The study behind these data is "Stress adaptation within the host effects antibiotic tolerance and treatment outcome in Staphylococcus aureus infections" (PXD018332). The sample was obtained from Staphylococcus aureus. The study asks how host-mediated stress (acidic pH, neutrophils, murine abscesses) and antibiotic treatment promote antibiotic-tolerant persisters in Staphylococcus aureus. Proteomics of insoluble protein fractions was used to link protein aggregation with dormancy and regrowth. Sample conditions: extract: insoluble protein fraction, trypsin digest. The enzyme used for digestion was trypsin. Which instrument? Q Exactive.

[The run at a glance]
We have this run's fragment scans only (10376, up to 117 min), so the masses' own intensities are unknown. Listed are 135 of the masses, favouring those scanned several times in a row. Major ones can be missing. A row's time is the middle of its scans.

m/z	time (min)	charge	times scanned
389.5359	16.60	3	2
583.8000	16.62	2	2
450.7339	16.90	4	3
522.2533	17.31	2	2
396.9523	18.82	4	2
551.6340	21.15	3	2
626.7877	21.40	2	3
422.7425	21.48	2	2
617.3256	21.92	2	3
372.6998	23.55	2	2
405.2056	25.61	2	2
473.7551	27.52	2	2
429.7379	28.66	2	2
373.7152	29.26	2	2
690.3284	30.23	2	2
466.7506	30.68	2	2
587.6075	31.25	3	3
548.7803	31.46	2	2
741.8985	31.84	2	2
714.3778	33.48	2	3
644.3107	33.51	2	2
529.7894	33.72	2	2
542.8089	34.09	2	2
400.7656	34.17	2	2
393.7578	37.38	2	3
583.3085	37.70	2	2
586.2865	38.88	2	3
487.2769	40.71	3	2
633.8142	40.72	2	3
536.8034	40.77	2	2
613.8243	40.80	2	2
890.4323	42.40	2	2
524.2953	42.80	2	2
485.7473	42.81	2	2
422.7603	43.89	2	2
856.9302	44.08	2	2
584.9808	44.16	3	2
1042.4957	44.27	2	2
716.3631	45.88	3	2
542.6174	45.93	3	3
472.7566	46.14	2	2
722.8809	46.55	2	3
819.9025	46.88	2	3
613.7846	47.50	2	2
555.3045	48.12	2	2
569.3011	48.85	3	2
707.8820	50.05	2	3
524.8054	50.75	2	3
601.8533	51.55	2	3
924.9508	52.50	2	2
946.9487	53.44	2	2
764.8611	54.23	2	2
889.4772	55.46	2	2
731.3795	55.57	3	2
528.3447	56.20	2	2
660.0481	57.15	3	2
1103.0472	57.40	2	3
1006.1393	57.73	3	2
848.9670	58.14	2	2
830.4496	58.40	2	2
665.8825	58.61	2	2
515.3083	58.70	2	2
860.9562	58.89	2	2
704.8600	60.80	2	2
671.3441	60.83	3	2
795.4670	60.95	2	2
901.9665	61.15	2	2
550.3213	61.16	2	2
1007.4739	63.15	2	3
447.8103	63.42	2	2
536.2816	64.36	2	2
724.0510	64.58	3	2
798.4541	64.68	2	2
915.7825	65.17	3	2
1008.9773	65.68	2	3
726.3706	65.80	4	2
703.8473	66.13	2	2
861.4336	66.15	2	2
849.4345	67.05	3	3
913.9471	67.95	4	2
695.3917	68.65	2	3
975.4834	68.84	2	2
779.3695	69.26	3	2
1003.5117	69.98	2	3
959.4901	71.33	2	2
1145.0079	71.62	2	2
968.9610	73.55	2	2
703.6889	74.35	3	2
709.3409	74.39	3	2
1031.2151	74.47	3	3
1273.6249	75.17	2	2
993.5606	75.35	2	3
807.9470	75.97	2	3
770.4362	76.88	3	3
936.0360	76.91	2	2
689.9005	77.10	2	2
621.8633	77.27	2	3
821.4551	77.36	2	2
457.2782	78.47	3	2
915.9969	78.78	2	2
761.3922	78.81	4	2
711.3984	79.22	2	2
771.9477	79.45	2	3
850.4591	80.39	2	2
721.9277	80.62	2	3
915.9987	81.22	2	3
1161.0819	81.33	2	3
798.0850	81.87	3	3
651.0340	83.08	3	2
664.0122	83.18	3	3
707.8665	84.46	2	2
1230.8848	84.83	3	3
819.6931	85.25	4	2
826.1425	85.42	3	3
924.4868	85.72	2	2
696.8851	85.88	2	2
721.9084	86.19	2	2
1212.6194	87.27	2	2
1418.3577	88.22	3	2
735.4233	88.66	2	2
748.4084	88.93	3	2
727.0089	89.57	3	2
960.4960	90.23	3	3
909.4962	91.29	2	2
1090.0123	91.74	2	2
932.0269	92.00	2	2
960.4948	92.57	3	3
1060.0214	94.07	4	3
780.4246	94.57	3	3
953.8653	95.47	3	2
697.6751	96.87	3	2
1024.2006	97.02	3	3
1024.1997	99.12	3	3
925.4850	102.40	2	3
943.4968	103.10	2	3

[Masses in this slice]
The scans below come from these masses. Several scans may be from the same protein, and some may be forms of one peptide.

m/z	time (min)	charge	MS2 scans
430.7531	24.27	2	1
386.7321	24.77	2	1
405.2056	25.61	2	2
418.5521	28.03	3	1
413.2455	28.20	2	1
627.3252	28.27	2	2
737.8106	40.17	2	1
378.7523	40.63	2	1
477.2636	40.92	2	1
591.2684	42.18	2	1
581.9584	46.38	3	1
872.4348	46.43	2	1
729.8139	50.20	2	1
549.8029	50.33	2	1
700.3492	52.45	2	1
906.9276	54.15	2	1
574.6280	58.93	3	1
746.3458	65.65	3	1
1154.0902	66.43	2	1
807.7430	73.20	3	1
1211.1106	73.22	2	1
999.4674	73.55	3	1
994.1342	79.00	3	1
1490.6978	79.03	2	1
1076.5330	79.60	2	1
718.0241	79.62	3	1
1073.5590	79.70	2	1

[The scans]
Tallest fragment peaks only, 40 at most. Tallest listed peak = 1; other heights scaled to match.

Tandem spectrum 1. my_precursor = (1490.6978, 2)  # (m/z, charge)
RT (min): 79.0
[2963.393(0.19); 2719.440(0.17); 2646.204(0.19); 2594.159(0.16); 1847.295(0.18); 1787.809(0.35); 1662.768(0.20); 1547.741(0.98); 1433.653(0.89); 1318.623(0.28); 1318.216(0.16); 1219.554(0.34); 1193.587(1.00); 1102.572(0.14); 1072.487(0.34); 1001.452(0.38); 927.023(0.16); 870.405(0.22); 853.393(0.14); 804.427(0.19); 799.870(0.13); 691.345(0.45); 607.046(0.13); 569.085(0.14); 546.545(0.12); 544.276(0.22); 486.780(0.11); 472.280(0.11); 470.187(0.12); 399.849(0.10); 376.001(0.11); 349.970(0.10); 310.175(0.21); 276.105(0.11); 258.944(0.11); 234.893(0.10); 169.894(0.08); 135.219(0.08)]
Best hit: ALEFNGTHMAFVDPAADPEYIFYAYK
Estimated confidence: probable
From: Probable quinol oxidase subunit 2 (qoxA, Q99V36)
Ion assignments:
y2	310.175
y4	544.276
y5	691.345
y6	804.427
b8	870.405
b9	1001.452
b10	1072.487
y9	1193.587
b11	1219.554
b12	1318.623
b13	1433.653
y13	1547.741
y14	1662.768
b17	1787.809

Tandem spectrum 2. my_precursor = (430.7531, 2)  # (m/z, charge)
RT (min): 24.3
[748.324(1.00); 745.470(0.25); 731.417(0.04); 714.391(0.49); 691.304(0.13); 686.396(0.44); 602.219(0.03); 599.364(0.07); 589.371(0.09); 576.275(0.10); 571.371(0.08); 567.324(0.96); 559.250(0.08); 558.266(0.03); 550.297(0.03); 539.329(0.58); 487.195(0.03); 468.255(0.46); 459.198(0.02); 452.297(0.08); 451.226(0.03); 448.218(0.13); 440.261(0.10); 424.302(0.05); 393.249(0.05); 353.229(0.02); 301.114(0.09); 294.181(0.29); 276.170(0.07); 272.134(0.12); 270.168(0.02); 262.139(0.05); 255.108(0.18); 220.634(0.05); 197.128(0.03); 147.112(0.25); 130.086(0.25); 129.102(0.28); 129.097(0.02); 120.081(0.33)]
Best hit: DRPVVFK
Estimated confidence: confident
From: Probable quinol oxidase subunit 2 (qoxA, Q99V36)
Ion assignments:
Imm-F	120.081
y1-H2O	129.102
y1-NH3	130.086
y1	147.112
internal PV	197.128
b2-NH3	255.108
b2	272.134
y2-H2O	276.170
y2	294.181
internal RPV	353.229
y3	393.249
a4	440.261
b4-NH3	451.226
internal RPVV	452.297
b4	468.255
a5	539.329
b5-NH3	550.297
b5	567.324
y5	589.371
a6	686.396
b6	714.391
y6	745.470

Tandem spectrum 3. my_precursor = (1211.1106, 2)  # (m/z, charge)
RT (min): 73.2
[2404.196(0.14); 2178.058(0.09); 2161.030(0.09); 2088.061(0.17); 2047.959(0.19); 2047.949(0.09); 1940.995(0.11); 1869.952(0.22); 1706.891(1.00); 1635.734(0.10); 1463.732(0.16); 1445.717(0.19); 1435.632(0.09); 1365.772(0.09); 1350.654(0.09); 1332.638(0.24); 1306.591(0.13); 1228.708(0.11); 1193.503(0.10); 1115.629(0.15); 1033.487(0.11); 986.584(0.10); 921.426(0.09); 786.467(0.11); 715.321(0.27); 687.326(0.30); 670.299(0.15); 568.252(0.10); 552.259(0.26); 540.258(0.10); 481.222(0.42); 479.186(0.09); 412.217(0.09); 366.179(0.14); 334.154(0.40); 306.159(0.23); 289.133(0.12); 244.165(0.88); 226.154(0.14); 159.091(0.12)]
Best hit: WFFAYPDEHIETVNTLTIPK
Estimated confidence: confident
From: Probable quinol oxidase subunit 2 (qoxA, Q99V36)
Ion assignments:
Imm-W	159.091
y2-H2O	226.154
y2	244.165
a2	306.159
b2	334.154
internal FFA	366.179
internal PDEH	479.186
b3	481.222
b4	552.259
a5	687.326
b5	715.321
y7	786.467
y9	986.584
y10	1115.629
b9	1193.503
y11	1228.708
b10	1306.591
y12	1365.772
b11	1435.632
b13	1635.734
y15	1706.891
y16	1869.952
y17	1940.995
b17-NH3	2047.949
y18	2088.061
b18-NH3	2161.030
b18	2178.058

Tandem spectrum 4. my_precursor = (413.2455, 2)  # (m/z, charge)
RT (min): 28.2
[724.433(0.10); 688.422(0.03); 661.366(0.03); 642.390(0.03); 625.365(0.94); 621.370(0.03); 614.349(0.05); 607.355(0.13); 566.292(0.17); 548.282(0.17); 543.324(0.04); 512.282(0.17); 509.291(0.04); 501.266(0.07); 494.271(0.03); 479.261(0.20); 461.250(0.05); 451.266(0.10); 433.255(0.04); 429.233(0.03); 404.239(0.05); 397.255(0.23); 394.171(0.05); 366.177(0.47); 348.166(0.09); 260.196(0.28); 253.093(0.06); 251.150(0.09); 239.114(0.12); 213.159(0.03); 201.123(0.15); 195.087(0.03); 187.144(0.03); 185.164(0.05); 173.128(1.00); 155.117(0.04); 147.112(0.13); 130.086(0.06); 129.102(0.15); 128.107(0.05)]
Best hit: TVLDHLK
Estimated confidence: probable
Ion assignments:
y1-H2O	129.102
y1-NH3	130.086
y1	147.112
a2	173.128
internal VL-CO	185.164
b2	201.123
internal VL	213.159
internal HL	251.150
internal DH	253.093
y2	260.196
internal LDH	366.177
y3	397.255
prec-H2O++	404.239
b4	429.233
internal LDHL	479.261
y4-H2O	494.271
y4	512.282
b5-H2O	548.282
b5	566.292
y5-H2O	607.355
y5	625.365
b6-H2O	661.366
y6	724.433

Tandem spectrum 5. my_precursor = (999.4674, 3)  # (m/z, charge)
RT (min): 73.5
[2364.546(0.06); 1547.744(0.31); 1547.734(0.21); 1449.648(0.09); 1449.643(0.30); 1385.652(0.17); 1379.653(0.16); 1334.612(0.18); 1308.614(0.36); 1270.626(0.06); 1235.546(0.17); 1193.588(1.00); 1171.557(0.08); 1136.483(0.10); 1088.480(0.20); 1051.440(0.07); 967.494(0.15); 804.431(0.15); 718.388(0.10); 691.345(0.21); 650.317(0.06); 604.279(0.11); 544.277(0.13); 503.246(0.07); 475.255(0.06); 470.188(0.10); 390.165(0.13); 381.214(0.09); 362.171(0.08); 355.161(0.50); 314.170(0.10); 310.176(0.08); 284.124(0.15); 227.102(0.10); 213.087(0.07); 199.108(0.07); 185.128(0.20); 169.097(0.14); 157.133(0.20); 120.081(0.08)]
Against scan 1, the neutral mass is about 16.00 Da heavier. Shared peaks include scan 1's y2, y4, y5, y6, y9 and y13. Shifted by that mass: that scan's b10 to 1088.480, b11 to 1235.546, b12 to 1334.612, b13 to 1449.648.
Best hit: ALEFNGTHM[Oxidation]AFVDPAADPEYIFYAYK
Estimated confidence: confident
From: Probable quinol oxidase subunit 2 (qoxA, Q99V36)
Ion assignments:
Imm-F	120.081
a2	157.133
internal PA	169.097
b2	185.128
internal PE-CO	199.108
internal DP	213.087
internal PE	227.102
internal DPA	284.124
y2	310.176
b3	314.170
internal DPAA	355.161
internal FVD	362.171
y3	381.214
internal PEY	390.165
y4	544.277
internal PEYIF	650.317
y5	691.345
y6	804.431
y7	967.494
b10	1088.480
b11-CH4SO	1171.557
y9	1193.588
b11	1235.546
b12-CH4SO	1270.626
y10	1308.614
b12	1334.612
y11	1379.653
b13-CH4SO	1385.652
b13	1449.648
y13	1547.744

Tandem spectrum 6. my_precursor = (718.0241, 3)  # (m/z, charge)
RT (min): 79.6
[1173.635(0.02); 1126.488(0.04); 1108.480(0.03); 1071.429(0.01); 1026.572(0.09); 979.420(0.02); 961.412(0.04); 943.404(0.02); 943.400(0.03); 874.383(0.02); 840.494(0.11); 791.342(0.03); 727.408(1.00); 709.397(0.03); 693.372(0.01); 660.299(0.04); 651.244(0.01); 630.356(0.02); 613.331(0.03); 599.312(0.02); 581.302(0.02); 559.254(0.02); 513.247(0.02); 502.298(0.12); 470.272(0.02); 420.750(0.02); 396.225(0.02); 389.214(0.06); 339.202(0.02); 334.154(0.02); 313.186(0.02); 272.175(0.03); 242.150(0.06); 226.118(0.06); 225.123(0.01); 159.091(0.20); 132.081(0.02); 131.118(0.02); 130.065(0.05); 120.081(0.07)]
Best hit: LQAMDTMTSFWIPQLGGQK
Estimated confidence: confident
From: Probable quinol oxidase subunit 2 (qoxA, Q99V36)
Ion assignments:
Imm-F	120.081
Imm-W	159.091
b2-NH3	225.123
internal PQ	226.118
b2	242.150
b3	313.186
internal FW	334.154
internal IPQ	339.202
y4	389.214
internal PQLG	396.225
y8++	420.750
y5	502.298
b5	559.254
internal PQLGGQ	581.302
y6-NH3	613.331
y6	630.356
b6	660.299
y7	727.408
b7	791.342
y8	840.494
b8-H2O	874.383
b9-H2O	961.412
b9	979.420
y9	1026.572
b10-H2O	1108.480
b10	1126.488
y10	1173.635

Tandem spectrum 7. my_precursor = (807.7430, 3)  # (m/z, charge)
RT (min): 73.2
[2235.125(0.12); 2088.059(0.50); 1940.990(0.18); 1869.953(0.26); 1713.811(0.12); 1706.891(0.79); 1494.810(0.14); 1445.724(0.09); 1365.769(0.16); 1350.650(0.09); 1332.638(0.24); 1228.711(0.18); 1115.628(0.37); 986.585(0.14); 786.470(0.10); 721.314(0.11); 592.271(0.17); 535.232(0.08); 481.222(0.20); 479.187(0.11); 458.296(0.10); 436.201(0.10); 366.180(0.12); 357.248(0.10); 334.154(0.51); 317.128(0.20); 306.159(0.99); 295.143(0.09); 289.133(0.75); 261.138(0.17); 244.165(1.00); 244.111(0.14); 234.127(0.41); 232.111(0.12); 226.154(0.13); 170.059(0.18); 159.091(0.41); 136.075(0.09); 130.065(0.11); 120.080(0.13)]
The same neutral mass as scan 3, at another charge and at about the same time. Recurring here: scan 3's y9, y10, y11, y12, y15, y16, y17 and y18.
Best hit: WFFAYPDEHIETVNTLTIPK
Estimated confidence: confident
From: Probable quinol oxidase subunit 2 (qoxA, Q99V36)
Ion assignments:
Imm-F	120.080
Imm-Y	136.075
Imm-W	159.091
y2-H2O	226.154
y2	244.165
internal FF	295.143
a2	306.159
b2	334.154
y3	357.248
internal FFA	366.180
y4	458.296
internal PDEH	479.187
b3	481.222
internal PDEHI	592.271
internal PDEHIE	721.314
y7	786.470
y9	986.585
y10	1115.628
y11	1228.711
y12	1365.769
y13	1494.810
y15	1706.891
y16	1869.953
y17	1940.990
y18	2088.059
y19	2235.125

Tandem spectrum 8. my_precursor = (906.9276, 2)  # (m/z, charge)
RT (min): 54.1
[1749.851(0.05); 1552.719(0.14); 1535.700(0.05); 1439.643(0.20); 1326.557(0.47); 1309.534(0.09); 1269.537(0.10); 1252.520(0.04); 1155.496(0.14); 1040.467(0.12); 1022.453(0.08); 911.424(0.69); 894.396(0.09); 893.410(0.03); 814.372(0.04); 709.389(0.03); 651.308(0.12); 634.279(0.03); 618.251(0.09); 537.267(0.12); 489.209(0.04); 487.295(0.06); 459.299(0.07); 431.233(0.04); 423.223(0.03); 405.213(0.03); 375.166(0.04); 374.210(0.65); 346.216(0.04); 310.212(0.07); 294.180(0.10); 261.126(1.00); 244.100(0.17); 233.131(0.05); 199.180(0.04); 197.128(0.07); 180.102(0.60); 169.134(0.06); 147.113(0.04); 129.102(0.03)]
Best hit: LM[Oxidation]ILGNDEPYNNEFK
Estimated confidence: confident
From: Probable quinol oxidase subunit 2 (qoxA, Q99V36)
Ion assignments:
y1-H2O	129.102
y1	147.113
b2-CH4SO	197.128
a2	233.131
b2	261.126
y2	294.180
b3-CH4SO	310.212
a3	346.216
b3	374.210
internal PYN	375.166
y3-H2O	405.213
y3	423.223
internal M[Oxidation]ILG	431.233
a4	459.299
b4	487.295
internal PYNN	489.209
y4	537.267
internal PYNNE	618.251
y5-NH3	634.279
y5	651.308
b7-CH4SO	709.389
y6	814.372
y7-H2O	893.410
y7-NH3	894.396
y7	911.424
y8-H2O	1022.453
y8	1040.467
y9	1155.496
y10-NH3	1252.520
y10	1269.537
y11-NH3	1309.534
y11	1326.557
y12	1439.643
y13-NH3	1535.700
y13	1552.719

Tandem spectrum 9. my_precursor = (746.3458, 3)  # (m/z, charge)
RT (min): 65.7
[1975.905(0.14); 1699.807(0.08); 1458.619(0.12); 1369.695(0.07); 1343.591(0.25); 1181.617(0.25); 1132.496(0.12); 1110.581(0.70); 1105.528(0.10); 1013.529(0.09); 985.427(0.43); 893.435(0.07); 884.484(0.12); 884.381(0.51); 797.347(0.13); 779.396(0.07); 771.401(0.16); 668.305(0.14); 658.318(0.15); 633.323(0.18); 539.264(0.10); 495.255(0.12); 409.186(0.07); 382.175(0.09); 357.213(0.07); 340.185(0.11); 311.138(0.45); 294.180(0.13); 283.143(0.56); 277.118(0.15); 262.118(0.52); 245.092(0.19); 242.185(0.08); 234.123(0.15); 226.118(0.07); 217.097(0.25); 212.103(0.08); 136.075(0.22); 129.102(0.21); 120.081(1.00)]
Best hit: FNFELKDPNFTSEENMFK
Estimated confidence: confident
From: Probable quinol oxidase subunit 2 (qoxA, Q99V36)
Ion assignments:
Imm-F	120.081
y1-H2O	129.102
internal PN	212.103
a2	234.123
internal LK	242.185
b2-NH3	245.092
b2	262.118
internal FE	277.118
y2	294.180
internal LKD	357.213
b3	409.186
y4	539.264
y5	668.305
y6	797.347
y7	884.381
y8	985.427
b9	1105.528
y9	1132.496
y11	1343.591
y12	1458.619
y14	1699.807
y16	1975.905

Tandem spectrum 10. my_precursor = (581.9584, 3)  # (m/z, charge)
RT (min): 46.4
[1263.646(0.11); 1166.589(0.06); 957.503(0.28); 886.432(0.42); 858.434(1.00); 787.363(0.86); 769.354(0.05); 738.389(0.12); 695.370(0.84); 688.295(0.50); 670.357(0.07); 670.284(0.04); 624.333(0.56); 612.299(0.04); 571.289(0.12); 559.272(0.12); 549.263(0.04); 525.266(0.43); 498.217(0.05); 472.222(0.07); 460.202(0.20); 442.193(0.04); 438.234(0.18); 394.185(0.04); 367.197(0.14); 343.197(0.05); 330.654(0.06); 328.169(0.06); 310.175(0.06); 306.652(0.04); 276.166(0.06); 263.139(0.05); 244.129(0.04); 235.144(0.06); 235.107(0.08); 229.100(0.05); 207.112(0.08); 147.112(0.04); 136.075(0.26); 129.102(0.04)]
Best hit: SEKDPMVVYAVSAGYK
Estimated confidence: confident
From: Probable quinol oxidase subunit 2 (qoxA, Q99V36)
Ion assignments:
y1-H2O	129.102
Imm-Y	136.075
y1	147.112
internal YA-CO	207.112
internal PM	229.100
internal YA	235.107
internal KD	244.129
y5++	263.139
y2	310.175
internal PMV	328.169
y3	367.197
b7++	394.185
y4	438.234
b4-H2O	442.193
b4	460.202
internal KDPM	472.222
y5	525.266
y6	624.333
b6-H2O	670.284
b6	688.295
y7	695.370
b7-H2O	769.354
b7	787.363
y8	858.434
b8	886.432
y9	957.503

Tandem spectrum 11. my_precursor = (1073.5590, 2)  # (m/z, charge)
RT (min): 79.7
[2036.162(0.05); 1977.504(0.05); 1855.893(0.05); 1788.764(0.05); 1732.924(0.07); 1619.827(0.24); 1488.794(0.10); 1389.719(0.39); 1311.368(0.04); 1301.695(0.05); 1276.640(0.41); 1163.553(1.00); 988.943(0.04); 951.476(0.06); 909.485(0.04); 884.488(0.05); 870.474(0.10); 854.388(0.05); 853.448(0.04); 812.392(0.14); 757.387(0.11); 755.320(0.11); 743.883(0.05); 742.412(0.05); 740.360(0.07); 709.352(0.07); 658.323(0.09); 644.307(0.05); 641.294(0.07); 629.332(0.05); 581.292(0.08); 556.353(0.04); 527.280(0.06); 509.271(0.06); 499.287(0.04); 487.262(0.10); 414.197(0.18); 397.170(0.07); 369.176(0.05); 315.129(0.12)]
Best hit: QADVIMVLLPDEIQGDVYK
Estimated confidence: confident
From: Ketol-acid reductoisomerase (NADP(+)) (ilvC, A0A0D6HB99)
Ion assignments:
b3	315.129
b4-NH3	397.170
b4	414.197
a5	499.287
b5-H2O	509.271
b5	527.280
y5	581.292
b6-NH3	641.294
b6	658.323
y6	709.352
b7-NH3	740.360
b7	757.387
b8-NH3	853.448
b8	870.474
y8	951.476
y10	1163.553
y11	1276.640
y12	1389.719
y13	1488.794
y14	1619.827
y15	1732.924

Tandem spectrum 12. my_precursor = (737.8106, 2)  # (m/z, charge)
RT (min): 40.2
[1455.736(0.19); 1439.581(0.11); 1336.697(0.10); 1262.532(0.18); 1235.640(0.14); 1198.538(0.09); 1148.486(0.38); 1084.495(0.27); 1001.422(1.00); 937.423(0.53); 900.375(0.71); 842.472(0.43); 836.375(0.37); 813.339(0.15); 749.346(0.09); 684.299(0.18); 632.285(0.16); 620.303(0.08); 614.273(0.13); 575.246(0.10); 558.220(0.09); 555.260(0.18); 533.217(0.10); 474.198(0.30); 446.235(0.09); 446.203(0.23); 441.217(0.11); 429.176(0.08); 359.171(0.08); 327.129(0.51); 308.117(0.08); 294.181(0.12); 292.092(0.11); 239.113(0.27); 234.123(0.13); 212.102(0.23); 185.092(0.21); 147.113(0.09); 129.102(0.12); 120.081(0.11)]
Best hit: DPNFTSEENM[Oxidation]FK
Estimated confidence: confident
From: Probable quinol oxidase subunit 2 (qoxA, Q99V36)
Ion assignments:
Imm-F	120.081
y1-H2O	129.102
y1	147.113
a2	185.092
internal PN	212.102
y2	294.181
b3	327.129
internal PNF	359.171
y3	441.217
a4	446.203
b4	474.198
y4	555.260
b5-NH3	558.220
b5	575.246
y5-CH4SO	620.303
y5	684.299
y6-CH4SO	749.346
y6	813.339
y7-CH4SO	836.375
y7	900.375
y8-CH4SO	937.423
y8	1001.422
y9-CH4SO	1084.495
y9	1148.486
y10-CH4SO	1198.538
y10	1262.532
Probable second peptide in the scan: HTMYVPLSVNANK (2+), giving b2 239.113, y4 446.235, b4 533.217, b5 632.285, y8 842.472, y11 1235.640, y12 1336.697

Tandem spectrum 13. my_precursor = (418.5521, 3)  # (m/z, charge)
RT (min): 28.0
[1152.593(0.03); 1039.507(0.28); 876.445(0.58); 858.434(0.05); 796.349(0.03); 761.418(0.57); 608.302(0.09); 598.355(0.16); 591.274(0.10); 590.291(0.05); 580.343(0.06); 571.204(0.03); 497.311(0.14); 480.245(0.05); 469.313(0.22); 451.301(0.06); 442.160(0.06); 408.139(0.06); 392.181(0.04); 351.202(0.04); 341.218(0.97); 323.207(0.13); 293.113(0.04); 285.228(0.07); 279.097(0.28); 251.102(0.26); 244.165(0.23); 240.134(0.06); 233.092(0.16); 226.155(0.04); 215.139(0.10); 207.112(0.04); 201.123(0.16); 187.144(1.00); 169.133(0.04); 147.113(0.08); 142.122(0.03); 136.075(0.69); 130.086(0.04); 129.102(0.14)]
Best hit: TLYDYEKPPK
Estimated confidence: confident
From: Probable quinol oxidase subunit 2 (qoxA, Q99V36)
Ion assignments:
y1-H2O	129.102
y1-NH3	130.086
Imm-Y	136.075
y1	147.113
a2	187.144
b2	215.139
y2-H2O	226.155
y2	244.165
internal YD-CO	251.102
internal YD	279.097
internal YE	293.113
y3-H2O	323.207
y3	341.218
internal LYD	392.181
internal DYE	408.139
internal YDY	442.160
y4-H2O	451.301
y4	469.313
internal YDYE	571.204
y5-H2O	580.343
y5	598.355
y6	761.418
y7-H2O	858.434
y7	876.445
y8	1039.507
y9	1152.593

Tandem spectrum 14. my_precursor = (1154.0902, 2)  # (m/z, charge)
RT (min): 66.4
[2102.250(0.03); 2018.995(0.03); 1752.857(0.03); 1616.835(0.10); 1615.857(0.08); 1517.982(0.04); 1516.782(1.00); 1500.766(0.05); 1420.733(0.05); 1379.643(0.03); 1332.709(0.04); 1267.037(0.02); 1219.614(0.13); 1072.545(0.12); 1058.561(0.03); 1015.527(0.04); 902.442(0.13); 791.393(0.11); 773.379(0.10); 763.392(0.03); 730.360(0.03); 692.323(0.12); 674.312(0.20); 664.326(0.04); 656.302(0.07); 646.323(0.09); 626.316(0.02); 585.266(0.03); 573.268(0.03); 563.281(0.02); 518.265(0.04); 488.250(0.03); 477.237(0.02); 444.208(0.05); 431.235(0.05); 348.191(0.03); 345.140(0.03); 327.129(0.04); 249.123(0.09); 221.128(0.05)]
Best hit: TFVEGSAVPSLFGIQQGASGQAR
Estimated confidence: confident
From: Ketol-acid reductoisomerase (NADP(+)) (ilvC, A0A0D6HB99)
Ion assignments:
a2	221.128
b2	249.123
internal EGSA	345.140
b3	348.191
y4	431.235
b4	477.237
y5	518.265
y7	646.323
a7	664.326
b7-H2O	674.312
b7	692.323
a8	763.392
b8-H2O	773.379
b8	791.393
y9	902.442
y10	1015.527
y11	1072.545
y12	1219.614
y13	1332.709
y15	1516.782
y16	1615.857

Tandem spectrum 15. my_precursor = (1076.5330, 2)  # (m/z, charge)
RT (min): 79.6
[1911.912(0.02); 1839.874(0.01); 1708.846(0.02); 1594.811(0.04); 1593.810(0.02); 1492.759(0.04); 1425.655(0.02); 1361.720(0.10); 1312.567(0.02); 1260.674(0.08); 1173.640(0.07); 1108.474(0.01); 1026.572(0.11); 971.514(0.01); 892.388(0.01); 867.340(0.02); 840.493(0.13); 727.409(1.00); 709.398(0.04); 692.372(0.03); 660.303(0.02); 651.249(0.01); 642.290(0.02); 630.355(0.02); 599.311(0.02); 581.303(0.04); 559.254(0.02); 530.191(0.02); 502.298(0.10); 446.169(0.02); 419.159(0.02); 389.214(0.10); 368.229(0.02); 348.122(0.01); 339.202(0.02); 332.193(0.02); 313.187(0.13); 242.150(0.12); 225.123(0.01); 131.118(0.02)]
Same neutral mass as scan 6, at another charge and at about the same time. Recurring here: scan 6's b6, y4, y5, y6, y7, y8, y9 and y10.
Best hit: LQAMDTMTSFWIPQLGGQK
Estimated confidence: confident
From: Probable quinol oxidase subunit 2 (qoxA, Q99V36)
Ion assignments:
b2-NH3	225.123
b2	242.150
b3	313.187
y3	332.193
internal IPQ	339.202
internal MDT	348.122
y4	389.214
internal AMDT	419.159
internal QAMD	446.169
y5	502.298
b5	559.254
internal PQLGGQ	581.303
y6	630.355
b6-H2O	642.290
b6	660.303
y7	727.409
y8	840.493
b8	892.388
y9	1026.572
b10-H2O	1108.474
y10	1173.640
y11	1260.674
b11	1312.567
y12	1361.720
b12	1425.655
y13	1492.759
y14	1593.810
y15	1708.846
y16	1839.874

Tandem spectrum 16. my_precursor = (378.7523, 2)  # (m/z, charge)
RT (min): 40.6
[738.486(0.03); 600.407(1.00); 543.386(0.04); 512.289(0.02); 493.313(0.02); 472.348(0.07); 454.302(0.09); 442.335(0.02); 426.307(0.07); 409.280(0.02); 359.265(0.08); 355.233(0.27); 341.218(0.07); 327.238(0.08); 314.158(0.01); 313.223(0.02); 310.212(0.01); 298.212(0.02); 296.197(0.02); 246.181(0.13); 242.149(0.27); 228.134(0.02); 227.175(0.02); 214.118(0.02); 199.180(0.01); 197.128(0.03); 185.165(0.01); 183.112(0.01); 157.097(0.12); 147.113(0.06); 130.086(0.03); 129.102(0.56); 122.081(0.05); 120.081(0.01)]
Best hit: GVGALLVK
Estimated confidence: confident
From: cysteine desulfurase (E1948_03610, A0AAE2ZW58)
Ion assignments:
a2	129.102
y1-NH3	130.086
y1	147.113
b2	157.097
internal LL-CO	199.180
b3	214.118
internal LL	227.175
internal VGA	228.134
internal GAL	242.149
y2	246.181
internal ALL	298.212
internal VGAL	341.218
internal GALL	355.233
y3	359.265
y4	472.348
b6-H2O	493.313
y5	543.386
y6	600.407

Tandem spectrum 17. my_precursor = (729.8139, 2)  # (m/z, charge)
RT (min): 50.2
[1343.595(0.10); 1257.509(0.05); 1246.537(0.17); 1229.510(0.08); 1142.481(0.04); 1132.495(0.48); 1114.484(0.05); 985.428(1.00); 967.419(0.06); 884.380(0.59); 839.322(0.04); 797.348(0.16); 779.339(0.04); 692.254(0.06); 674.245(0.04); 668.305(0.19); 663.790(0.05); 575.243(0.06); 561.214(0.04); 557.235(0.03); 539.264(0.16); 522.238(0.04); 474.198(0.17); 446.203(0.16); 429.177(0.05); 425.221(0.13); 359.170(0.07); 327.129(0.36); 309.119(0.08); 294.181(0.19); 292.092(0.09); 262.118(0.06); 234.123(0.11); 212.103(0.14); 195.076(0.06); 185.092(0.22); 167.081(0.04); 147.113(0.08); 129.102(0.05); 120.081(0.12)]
Compared with scan 12, the neutral mass is about 15.99 Da lighter. Recurring here: that scan's b3, b4, b5, y1 and y2. Moved by the same mass: that scan's y3 to 425.221, y4 to 539.264, y5 to 668.305, y6 to 797.348, y7 to 884.380.
Best hit: DPNFTSEENMFK
Estimated confidence: confident
From: Probable quinol oxidase subunit 2 (qoxA, Q99V36)
Ion assignments:
Imm-F	120.081
y1-H2O	129.102
y1	147.113
a2	185.092
b2-H2O	195.076
internal PN	212.103
internal NF-CO	234.123
internal NF	262.118
y2	294.181
b3-H2O	309.119
b3	327.129
internal PNF	359.170
y3	425.221
a4	446.203
b4	474.198
y4-NH3	522.238
y4	539.264
b5-H2O	557.235
b5	575.243
y11-NH3++	663.790
y5	668.305
y6-H2O	779.339
y6	797.348
y7	884.380
y8-H2O	967.419
y8	985.428
y9-H2O	1114.484
y9	1132.495
y10-NH3	1229.510
y10	1246.537
y11	1343.595

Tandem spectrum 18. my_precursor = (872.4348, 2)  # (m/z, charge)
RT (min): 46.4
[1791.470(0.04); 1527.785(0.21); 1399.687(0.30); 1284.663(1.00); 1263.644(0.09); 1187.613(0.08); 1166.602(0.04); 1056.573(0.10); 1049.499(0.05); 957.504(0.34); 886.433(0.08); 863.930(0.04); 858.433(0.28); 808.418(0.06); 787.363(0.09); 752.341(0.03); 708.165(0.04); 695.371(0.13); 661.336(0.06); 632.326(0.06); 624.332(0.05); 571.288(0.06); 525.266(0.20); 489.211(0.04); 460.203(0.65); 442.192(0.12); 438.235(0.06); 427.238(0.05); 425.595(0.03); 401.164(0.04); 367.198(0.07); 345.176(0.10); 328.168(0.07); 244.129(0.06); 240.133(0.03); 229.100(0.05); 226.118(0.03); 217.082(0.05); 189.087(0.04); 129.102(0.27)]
The same neutral mass as scan 10, at another charge and at about the same time. Recurring here: that scan's b8, y3, y4, y5, y6, y7, y8 and y9.
Best hit: SEKDPMVVYAVSAGYK
Estimated confidence: confident
From: Probable quinol oxidase subunit 2 (qoxA, Q99V36)
Ion assignments:
y1-H2O	129.102
a2	189.087
b2	217.082
internal PM	229.100
internal KD	244.129
internal PMV	328.168
b3	345.176
y3	367.198
internal PMVV	427.238
y4	438.235
b4-H2O	442.192
b4	460.203
y5	525.266
y6	624.332
internal PMVVYA	661.336
y7	695.371
b7	787.363
y8	858.433
b8	886.433
y9	957.504
b9	1049.499
y10	1056.573
y11	1187.613
y12	1284.663
y13	1399.687
y14	1527.785

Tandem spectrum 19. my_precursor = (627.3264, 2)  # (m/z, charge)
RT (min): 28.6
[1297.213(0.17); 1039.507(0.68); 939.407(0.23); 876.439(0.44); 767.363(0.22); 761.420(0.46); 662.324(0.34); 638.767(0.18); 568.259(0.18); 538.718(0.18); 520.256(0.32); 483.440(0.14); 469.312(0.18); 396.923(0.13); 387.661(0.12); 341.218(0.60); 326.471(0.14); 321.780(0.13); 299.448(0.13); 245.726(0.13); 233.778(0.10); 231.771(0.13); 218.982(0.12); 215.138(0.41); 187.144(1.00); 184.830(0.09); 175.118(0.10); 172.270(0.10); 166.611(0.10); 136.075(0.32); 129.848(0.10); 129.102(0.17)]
The same neutral mass as scan 13, at another charge. The peaks in common include scan 13's b2, y3, y4, y6, y7 and y8.
Best hit: TLYDYEKPPK
Estimated confidence: confident
From: Probable quinol oxidase subunit 2 (qoxA, Q99V36)
Ion assignments:
y1-H2O	129.102
Imm-Y	136.075
a2	187.144
b2	215.138
y3	341.218
y4	469.312
y8++	520.256
y6	761.420
y7	876.439
y8	1039.507

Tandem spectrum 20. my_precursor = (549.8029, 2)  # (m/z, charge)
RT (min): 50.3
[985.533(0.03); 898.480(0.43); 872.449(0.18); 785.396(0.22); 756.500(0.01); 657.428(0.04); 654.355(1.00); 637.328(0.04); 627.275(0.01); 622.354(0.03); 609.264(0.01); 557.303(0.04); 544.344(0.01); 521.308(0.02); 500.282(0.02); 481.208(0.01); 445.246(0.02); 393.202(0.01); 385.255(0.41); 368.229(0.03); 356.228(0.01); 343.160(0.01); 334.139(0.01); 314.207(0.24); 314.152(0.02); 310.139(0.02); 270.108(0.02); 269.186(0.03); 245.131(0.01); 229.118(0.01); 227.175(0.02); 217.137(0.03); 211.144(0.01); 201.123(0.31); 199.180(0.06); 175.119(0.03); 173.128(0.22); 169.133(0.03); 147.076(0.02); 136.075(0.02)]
Best hit: TVLMPGDPLR
Estimated confidence: confident
From: Purine nucleoside phosphorylase DeoD-type (deoD_2, A0A5S9I4W0)
Ion assignments:
a2	173.128
y1	175.119
b2	201.123
internal PL	211.144
internal LM-CO	217.137
internal LM	245.131
internal PGD	270.108
b3	314.207
y3-NH3	368.229
y3	385.255
y7++	393.202
b4	445.246
y4	500.282
y5	557.303
y6-NH3	637.328
y6	654.355
y7	785.396
y8	898.480

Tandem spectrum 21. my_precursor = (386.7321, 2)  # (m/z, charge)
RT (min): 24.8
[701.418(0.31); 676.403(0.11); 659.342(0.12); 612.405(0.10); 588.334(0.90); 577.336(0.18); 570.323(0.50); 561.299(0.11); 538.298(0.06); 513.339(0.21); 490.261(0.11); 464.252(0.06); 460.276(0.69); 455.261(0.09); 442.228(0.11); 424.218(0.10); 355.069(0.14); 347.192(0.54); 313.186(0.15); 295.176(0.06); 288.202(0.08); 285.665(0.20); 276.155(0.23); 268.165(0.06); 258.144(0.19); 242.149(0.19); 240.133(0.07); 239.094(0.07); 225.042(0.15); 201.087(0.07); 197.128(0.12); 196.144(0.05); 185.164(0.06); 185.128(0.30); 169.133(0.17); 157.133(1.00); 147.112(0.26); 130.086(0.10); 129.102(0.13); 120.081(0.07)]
Best hit: ALQLAEK
Estimated confidence: confident
From: cysteine desulfurase (E1948_03610, A0AAE2ZW58)
Ion assignments:
y1-H2O	129.102
y1-NH3	130.086
y1	147.112
a2	157.133
b2	185.128
internal AE	201.087
internal LQ	242.149
y2-H2O	258.144
y2	276.155
y5-H2O++	285.665
b3-H2O	295.176
b3	313.186
y3	347.192
internal QLAE	442.228
y4	460.276
y5-H2O	570.323
y5	588.334
y6	701.418

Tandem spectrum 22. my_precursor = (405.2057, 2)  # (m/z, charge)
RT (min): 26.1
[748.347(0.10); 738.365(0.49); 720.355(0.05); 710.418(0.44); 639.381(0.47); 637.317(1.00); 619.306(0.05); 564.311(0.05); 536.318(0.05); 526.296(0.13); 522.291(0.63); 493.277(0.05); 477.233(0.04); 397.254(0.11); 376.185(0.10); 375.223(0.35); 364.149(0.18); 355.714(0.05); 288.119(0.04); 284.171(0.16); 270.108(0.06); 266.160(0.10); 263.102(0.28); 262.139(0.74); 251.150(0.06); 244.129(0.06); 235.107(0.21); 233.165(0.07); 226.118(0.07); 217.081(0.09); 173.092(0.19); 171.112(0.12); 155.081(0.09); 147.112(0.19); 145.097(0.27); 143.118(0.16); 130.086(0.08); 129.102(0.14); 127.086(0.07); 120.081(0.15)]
Best hit: ATDFIDK
Estimated confidence: confident
From: UPF0337 protein SAV0840 (SAV0840, Q99VG5)
Ion assignments:
Imm-F	120.081
y1-H2O	129.102
y1-NH3	130.086
a2	145.097
y1	147.112
b2-H2O	155.081
b2	173.092
internal TD	217.081
internal DF-CO	235.107
y2-H2O	244.129
y2	262.139
internal DF	263.102
b3-H2O	270.108
b3	288.119
internal TDF	364.149
y3	375.223
internal DFI	376.185
internal TDFI	477.233
y4	522.291
y5-H2O	619.306
y5	637.317
y6-H2O	720.355
y6	738.365

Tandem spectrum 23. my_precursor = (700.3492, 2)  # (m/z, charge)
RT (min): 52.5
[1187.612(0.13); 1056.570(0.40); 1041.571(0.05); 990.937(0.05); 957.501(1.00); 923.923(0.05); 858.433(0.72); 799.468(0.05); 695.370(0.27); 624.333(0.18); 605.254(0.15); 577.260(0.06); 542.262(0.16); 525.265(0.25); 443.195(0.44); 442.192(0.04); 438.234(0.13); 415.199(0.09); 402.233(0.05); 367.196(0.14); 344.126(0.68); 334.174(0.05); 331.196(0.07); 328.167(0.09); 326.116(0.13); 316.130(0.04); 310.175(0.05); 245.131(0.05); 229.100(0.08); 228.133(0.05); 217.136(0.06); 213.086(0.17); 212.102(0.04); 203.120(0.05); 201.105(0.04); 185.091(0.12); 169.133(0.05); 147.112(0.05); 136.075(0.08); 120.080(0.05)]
Compared with scan 10, the neutral mass is about 344.17 Da lighter. Shared peaks include scan 10's y2, y3, y4, y5, y6, y7, y8 and y9. Moved by the same mass: that scan's b6 to 344.126 (b3 here), b7 to 443.195 (b4 here), b8 to 542.262 (b5 here).
Best hit: DPMVVYAVSAGYK
Estimated confidence: confident
From: Probable quinol oxidase subunit 2 (qoxA, Q99V36)
Ion assignments:
Imm-Y	136.075
y1	147.112
a2	185.091
internal PM-CO	201.105
b2	213.086
internal PM	229.100
y2	310.175
a3	316.130
b3-H2O	326.116
internal PMV	328.167
internal VYA	334.174
b3	344.126
y3	367.196
a4	415.199
y4	438.234
b4	443.195
y5	525.265
b5	542.262
y6	624.333
y7	695.370
y8	858.433
y9	957.501
y10	1056.570
y11	1187.612
Probable second peptide in the scan: LMLNQGINLAPSK (2+), giving b2 245.131, y3 331.196, y4 402.233, y8 799.468, y10 1041.571

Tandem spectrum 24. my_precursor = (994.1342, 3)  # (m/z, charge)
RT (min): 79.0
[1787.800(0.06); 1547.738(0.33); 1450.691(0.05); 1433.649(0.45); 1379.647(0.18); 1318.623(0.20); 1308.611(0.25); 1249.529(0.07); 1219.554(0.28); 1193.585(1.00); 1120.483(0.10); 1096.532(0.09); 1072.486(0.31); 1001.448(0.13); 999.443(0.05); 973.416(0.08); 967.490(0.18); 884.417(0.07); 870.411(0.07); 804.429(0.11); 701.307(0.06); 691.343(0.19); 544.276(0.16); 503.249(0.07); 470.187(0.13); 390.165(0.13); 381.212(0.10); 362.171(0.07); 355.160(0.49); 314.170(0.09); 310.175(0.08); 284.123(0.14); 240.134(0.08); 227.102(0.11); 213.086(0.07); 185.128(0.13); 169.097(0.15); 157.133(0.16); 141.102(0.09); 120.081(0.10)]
The same neutral mass as scan 1, in a different charge state and at about the same time. Recurring here: scan 1's b13, b17, y2, y4, y5, y6, y9 and y13.
Best hit: ALEFNGTHMAFVDPAADPEYIFYAYK
Estimated confidence: confident
From: Probable quinol oxidase subunit 2 (qoxA, Q99V36)
Ion assignments:
Imm-F	120.081
internal PA-CO	141.102
a2	157.133
internal PA	169.097
b2	185.128
internal DP	213.086
internal PE	227.102
internal PAA	240.134
internal DPA	284.123
y2	310.175
b3	314.170
internal DPAA	355.160
internal FVD	362.171
y3	381.212
internal PEY	390.165
internal PEYI	503.249
y4	544.276
y5	691.343
y6	804.429
b8	870.411
y7	967.490
b9	1001.448
b10	1072.486
y8	1096.532
y9	1193.585
b11	1219.554
y10	1308.611
b12	1318.623
y11	1379.647
b13	1433.649
y12	1450.691
y13	1547.738
b17	1787.800

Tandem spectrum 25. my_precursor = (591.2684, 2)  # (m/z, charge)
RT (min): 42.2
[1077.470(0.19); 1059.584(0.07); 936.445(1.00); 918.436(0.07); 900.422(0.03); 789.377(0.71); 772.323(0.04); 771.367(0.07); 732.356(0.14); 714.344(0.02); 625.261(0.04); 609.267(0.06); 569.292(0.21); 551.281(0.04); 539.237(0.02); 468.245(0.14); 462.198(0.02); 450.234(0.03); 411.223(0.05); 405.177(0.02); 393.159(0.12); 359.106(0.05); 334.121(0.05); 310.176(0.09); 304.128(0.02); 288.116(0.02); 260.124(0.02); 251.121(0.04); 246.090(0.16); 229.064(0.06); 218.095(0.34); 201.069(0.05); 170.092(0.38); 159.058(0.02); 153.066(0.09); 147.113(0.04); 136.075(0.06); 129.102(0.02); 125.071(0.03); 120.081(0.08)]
Best hit: NMFGYTGTYK
Estimated confidence: confident
From: Purine nucleoside phosphorylase DeoD-type (deoD_2, A0A5S9I4W0)
Ion assignments:
Imm-F	120.081
y1-H2O	129.102
Imm-Y	136.075
y1	147.113
a2	218.095
b2-NH3	229.064
b2	246.090
internal TGT	260.124
y2	310.176
b3	393.159
y3	411.223
y4-H2O	450.234
y4	468.245
y5-H2O	551.281
y5	569.292
y6-H2O	714.344
y6	732.356
y7-H2O	771.367
y7	789.377
y8-H2O	918.436
y8	936.445

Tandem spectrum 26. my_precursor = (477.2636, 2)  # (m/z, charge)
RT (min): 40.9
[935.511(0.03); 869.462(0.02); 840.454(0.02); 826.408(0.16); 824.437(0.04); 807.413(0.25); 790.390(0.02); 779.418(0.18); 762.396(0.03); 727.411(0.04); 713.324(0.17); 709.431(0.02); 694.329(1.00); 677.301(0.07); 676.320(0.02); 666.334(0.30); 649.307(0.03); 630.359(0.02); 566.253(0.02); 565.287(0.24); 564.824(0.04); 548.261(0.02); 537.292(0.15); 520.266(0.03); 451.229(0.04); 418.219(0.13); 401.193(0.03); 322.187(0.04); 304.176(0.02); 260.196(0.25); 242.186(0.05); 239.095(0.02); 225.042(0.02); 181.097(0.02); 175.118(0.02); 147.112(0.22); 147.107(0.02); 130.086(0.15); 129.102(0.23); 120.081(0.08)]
Best hit: RFNFELK
Estimated confidence: confident
From: Probable quinol oxidase subunit 2 (qoxA, Q99V36)
Ion assignments:
Imm-F	120.081
y1-H2O	129.102
y1-NH3	130.086
y1	147.112
y2	260.196
b2	304.176
b3-NH3	401.193
b3	418.219
a4	537.292
b4-NH3	548.261
b4	565.287
a5	666.334
b5-H2O	676.320
b5-NH3	677.301
b5	694.329
a6	779.418
b6-NH3	790.390
b6	807.413
Probable second peptide in the scan: KLFDEFR (2+), giving y1 175.118, b2 242.186, y2 322.187, y3 451.229, y4 566.253, y5 713.324, y6 826.408

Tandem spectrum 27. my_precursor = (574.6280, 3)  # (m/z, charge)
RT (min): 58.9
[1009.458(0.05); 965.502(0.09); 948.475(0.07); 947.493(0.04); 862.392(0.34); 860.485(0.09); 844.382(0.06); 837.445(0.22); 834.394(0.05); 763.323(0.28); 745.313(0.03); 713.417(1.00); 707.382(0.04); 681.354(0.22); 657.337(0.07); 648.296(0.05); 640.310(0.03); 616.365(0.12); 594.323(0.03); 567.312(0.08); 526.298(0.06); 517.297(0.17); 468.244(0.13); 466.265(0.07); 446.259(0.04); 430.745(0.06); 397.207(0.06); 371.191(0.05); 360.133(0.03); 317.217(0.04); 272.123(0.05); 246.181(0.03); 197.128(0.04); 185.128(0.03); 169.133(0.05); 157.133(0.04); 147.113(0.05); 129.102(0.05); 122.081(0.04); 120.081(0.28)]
Best hit: AKEDGFDVFPVAEAVK
Estimated confidence: confident
From: Ketol-acid reductoisomerase (NADP(+)) (ilvC, A0A0D6HB99)
Ion assignments:
Imm-F	120.081
y1-H2O	129.102
y1	147.113
internal PV-CO	169.133
internal PV	197.128
y2	246.181
internal AEA	272.123
y3	317.217
internal VAEA	371.191
internal PVAE	397.207
y8++	430.745
y4	446.259
internal PVAEA	468.244
y5	517.297
internal PVAEAV	567.312
y6	616.365
b6	648.296
y7	713.417
b7-H2O	745.313
b7	763.323
a8	834.394
b8-H2O	844.382
y8	860.485
b8	862.392
b9	1009.458
Probable second peptide in the scan: ALLNNMVQGVSQGYVK (3+), giving b2 185.128, y4 466.265, b5 526.298, y5 594.323, b6 657.337, y6 681.354, y8 837.445, y9 965.502

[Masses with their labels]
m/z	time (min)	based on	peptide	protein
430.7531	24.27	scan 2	DRPVVFK	qoxA
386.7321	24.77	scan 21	ALQLAEK	cysteine desulfurase (A0AAE2ZW58)
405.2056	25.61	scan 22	ATDFIDK	SAV0840
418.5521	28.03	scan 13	TLYDYEKPPK	qoxA
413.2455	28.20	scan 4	TVLDHLK	-
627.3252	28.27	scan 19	TLYDYEKPPK	qoxA
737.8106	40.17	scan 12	DPNFTSEENM[Oxidation]FK	qoxA
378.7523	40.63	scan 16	GVGALLVK	cysteine desulfurase (A0AAE2ZW58)
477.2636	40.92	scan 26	RFNFELK	qoxA
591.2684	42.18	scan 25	NMFGYTGTYK	Purine nucleoside phosphorylase DeoD-type (A0A5S9I4W0)
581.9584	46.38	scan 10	SEKDPMVVYAVSAGYK	qoxA
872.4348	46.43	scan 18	SEKDPMVVYAVSAGYK	qoxA
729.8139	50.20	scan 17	DPNFTSEENMFK	qoxA
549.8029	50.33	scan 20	TVLMPGDPLR	Purine nucleoside phosphorylase DeoD-type (A0A5S9I4W0)
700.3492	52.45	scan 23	DPMVVYAVSAGYK	qoxA
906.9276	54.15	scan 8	LM[Oxidation]ILGNDEPYNNEFK	qoxA
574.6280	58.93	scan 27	AKEDGFDVFPVAEAVK	ilvC
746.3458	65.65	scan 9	FNFELKDPNFTSEENMFK	qoxA
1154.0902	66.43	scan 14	TFVEGSAVPSLFGIQQGASGQAR	ilvC
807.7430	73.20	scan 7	WFFAYPDEHIETVNTLTIPK	qoxA
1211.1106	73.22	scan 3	WFFAYPDEHIETVNTLTIPK	qoxA
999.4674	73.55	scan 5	ALEFNGTHM[Oxidation]AFVDPAADPEYIFYAYK	qoxA
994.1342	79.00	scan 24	ALEFNGTHMAFVDPAADPEYIFYAYK	qoxA
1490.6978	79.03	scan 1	ALEFNGTHMAFVDPAADPEYIFYAYK	qoxA
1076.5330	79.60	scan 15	LQAMDTMTSFWIPQLGGQK	qoxA
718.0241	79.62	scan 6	LQAMDTMTSFWIPQLGGQK	qoxA
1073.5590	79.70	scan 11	QADVIMVLLPDEIQGDVYK	ilvC

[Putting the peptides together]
- Scans 1, 2, 3, 5, 6, 7, 8, 9, 10, 12, 13, 15, 17, 18, 19, 23, 24 and 26: 11 peptides of Probable quinol oxidase subunit 2 (qoxA, Q99V36). These scans cover residues 104-175, 252-296 and 323-337 of its 366 residues.
- Scans 11, 14 and 27: 3 peptides of Ketol-acid reductoisomerase (NADP(+)) (ilvC, A0A0D6HB99). These scans cover residues 56-90 and 139-161 of its 334 residues.
- Scans 16 and 21: 2 peptides of cysteine desulfurase (E1948_03610, A0AAE2ZW58). These scans cover residues 207-214 and 248-254 of its 380 residues.
- Scans 20 and 25: 2 peptides of Purine nucleoside phosphorylase DeoD-type (deoD_2, A0A5S9I4W0). These scans cover residues 18-27 and 47-56 of its 236 residues.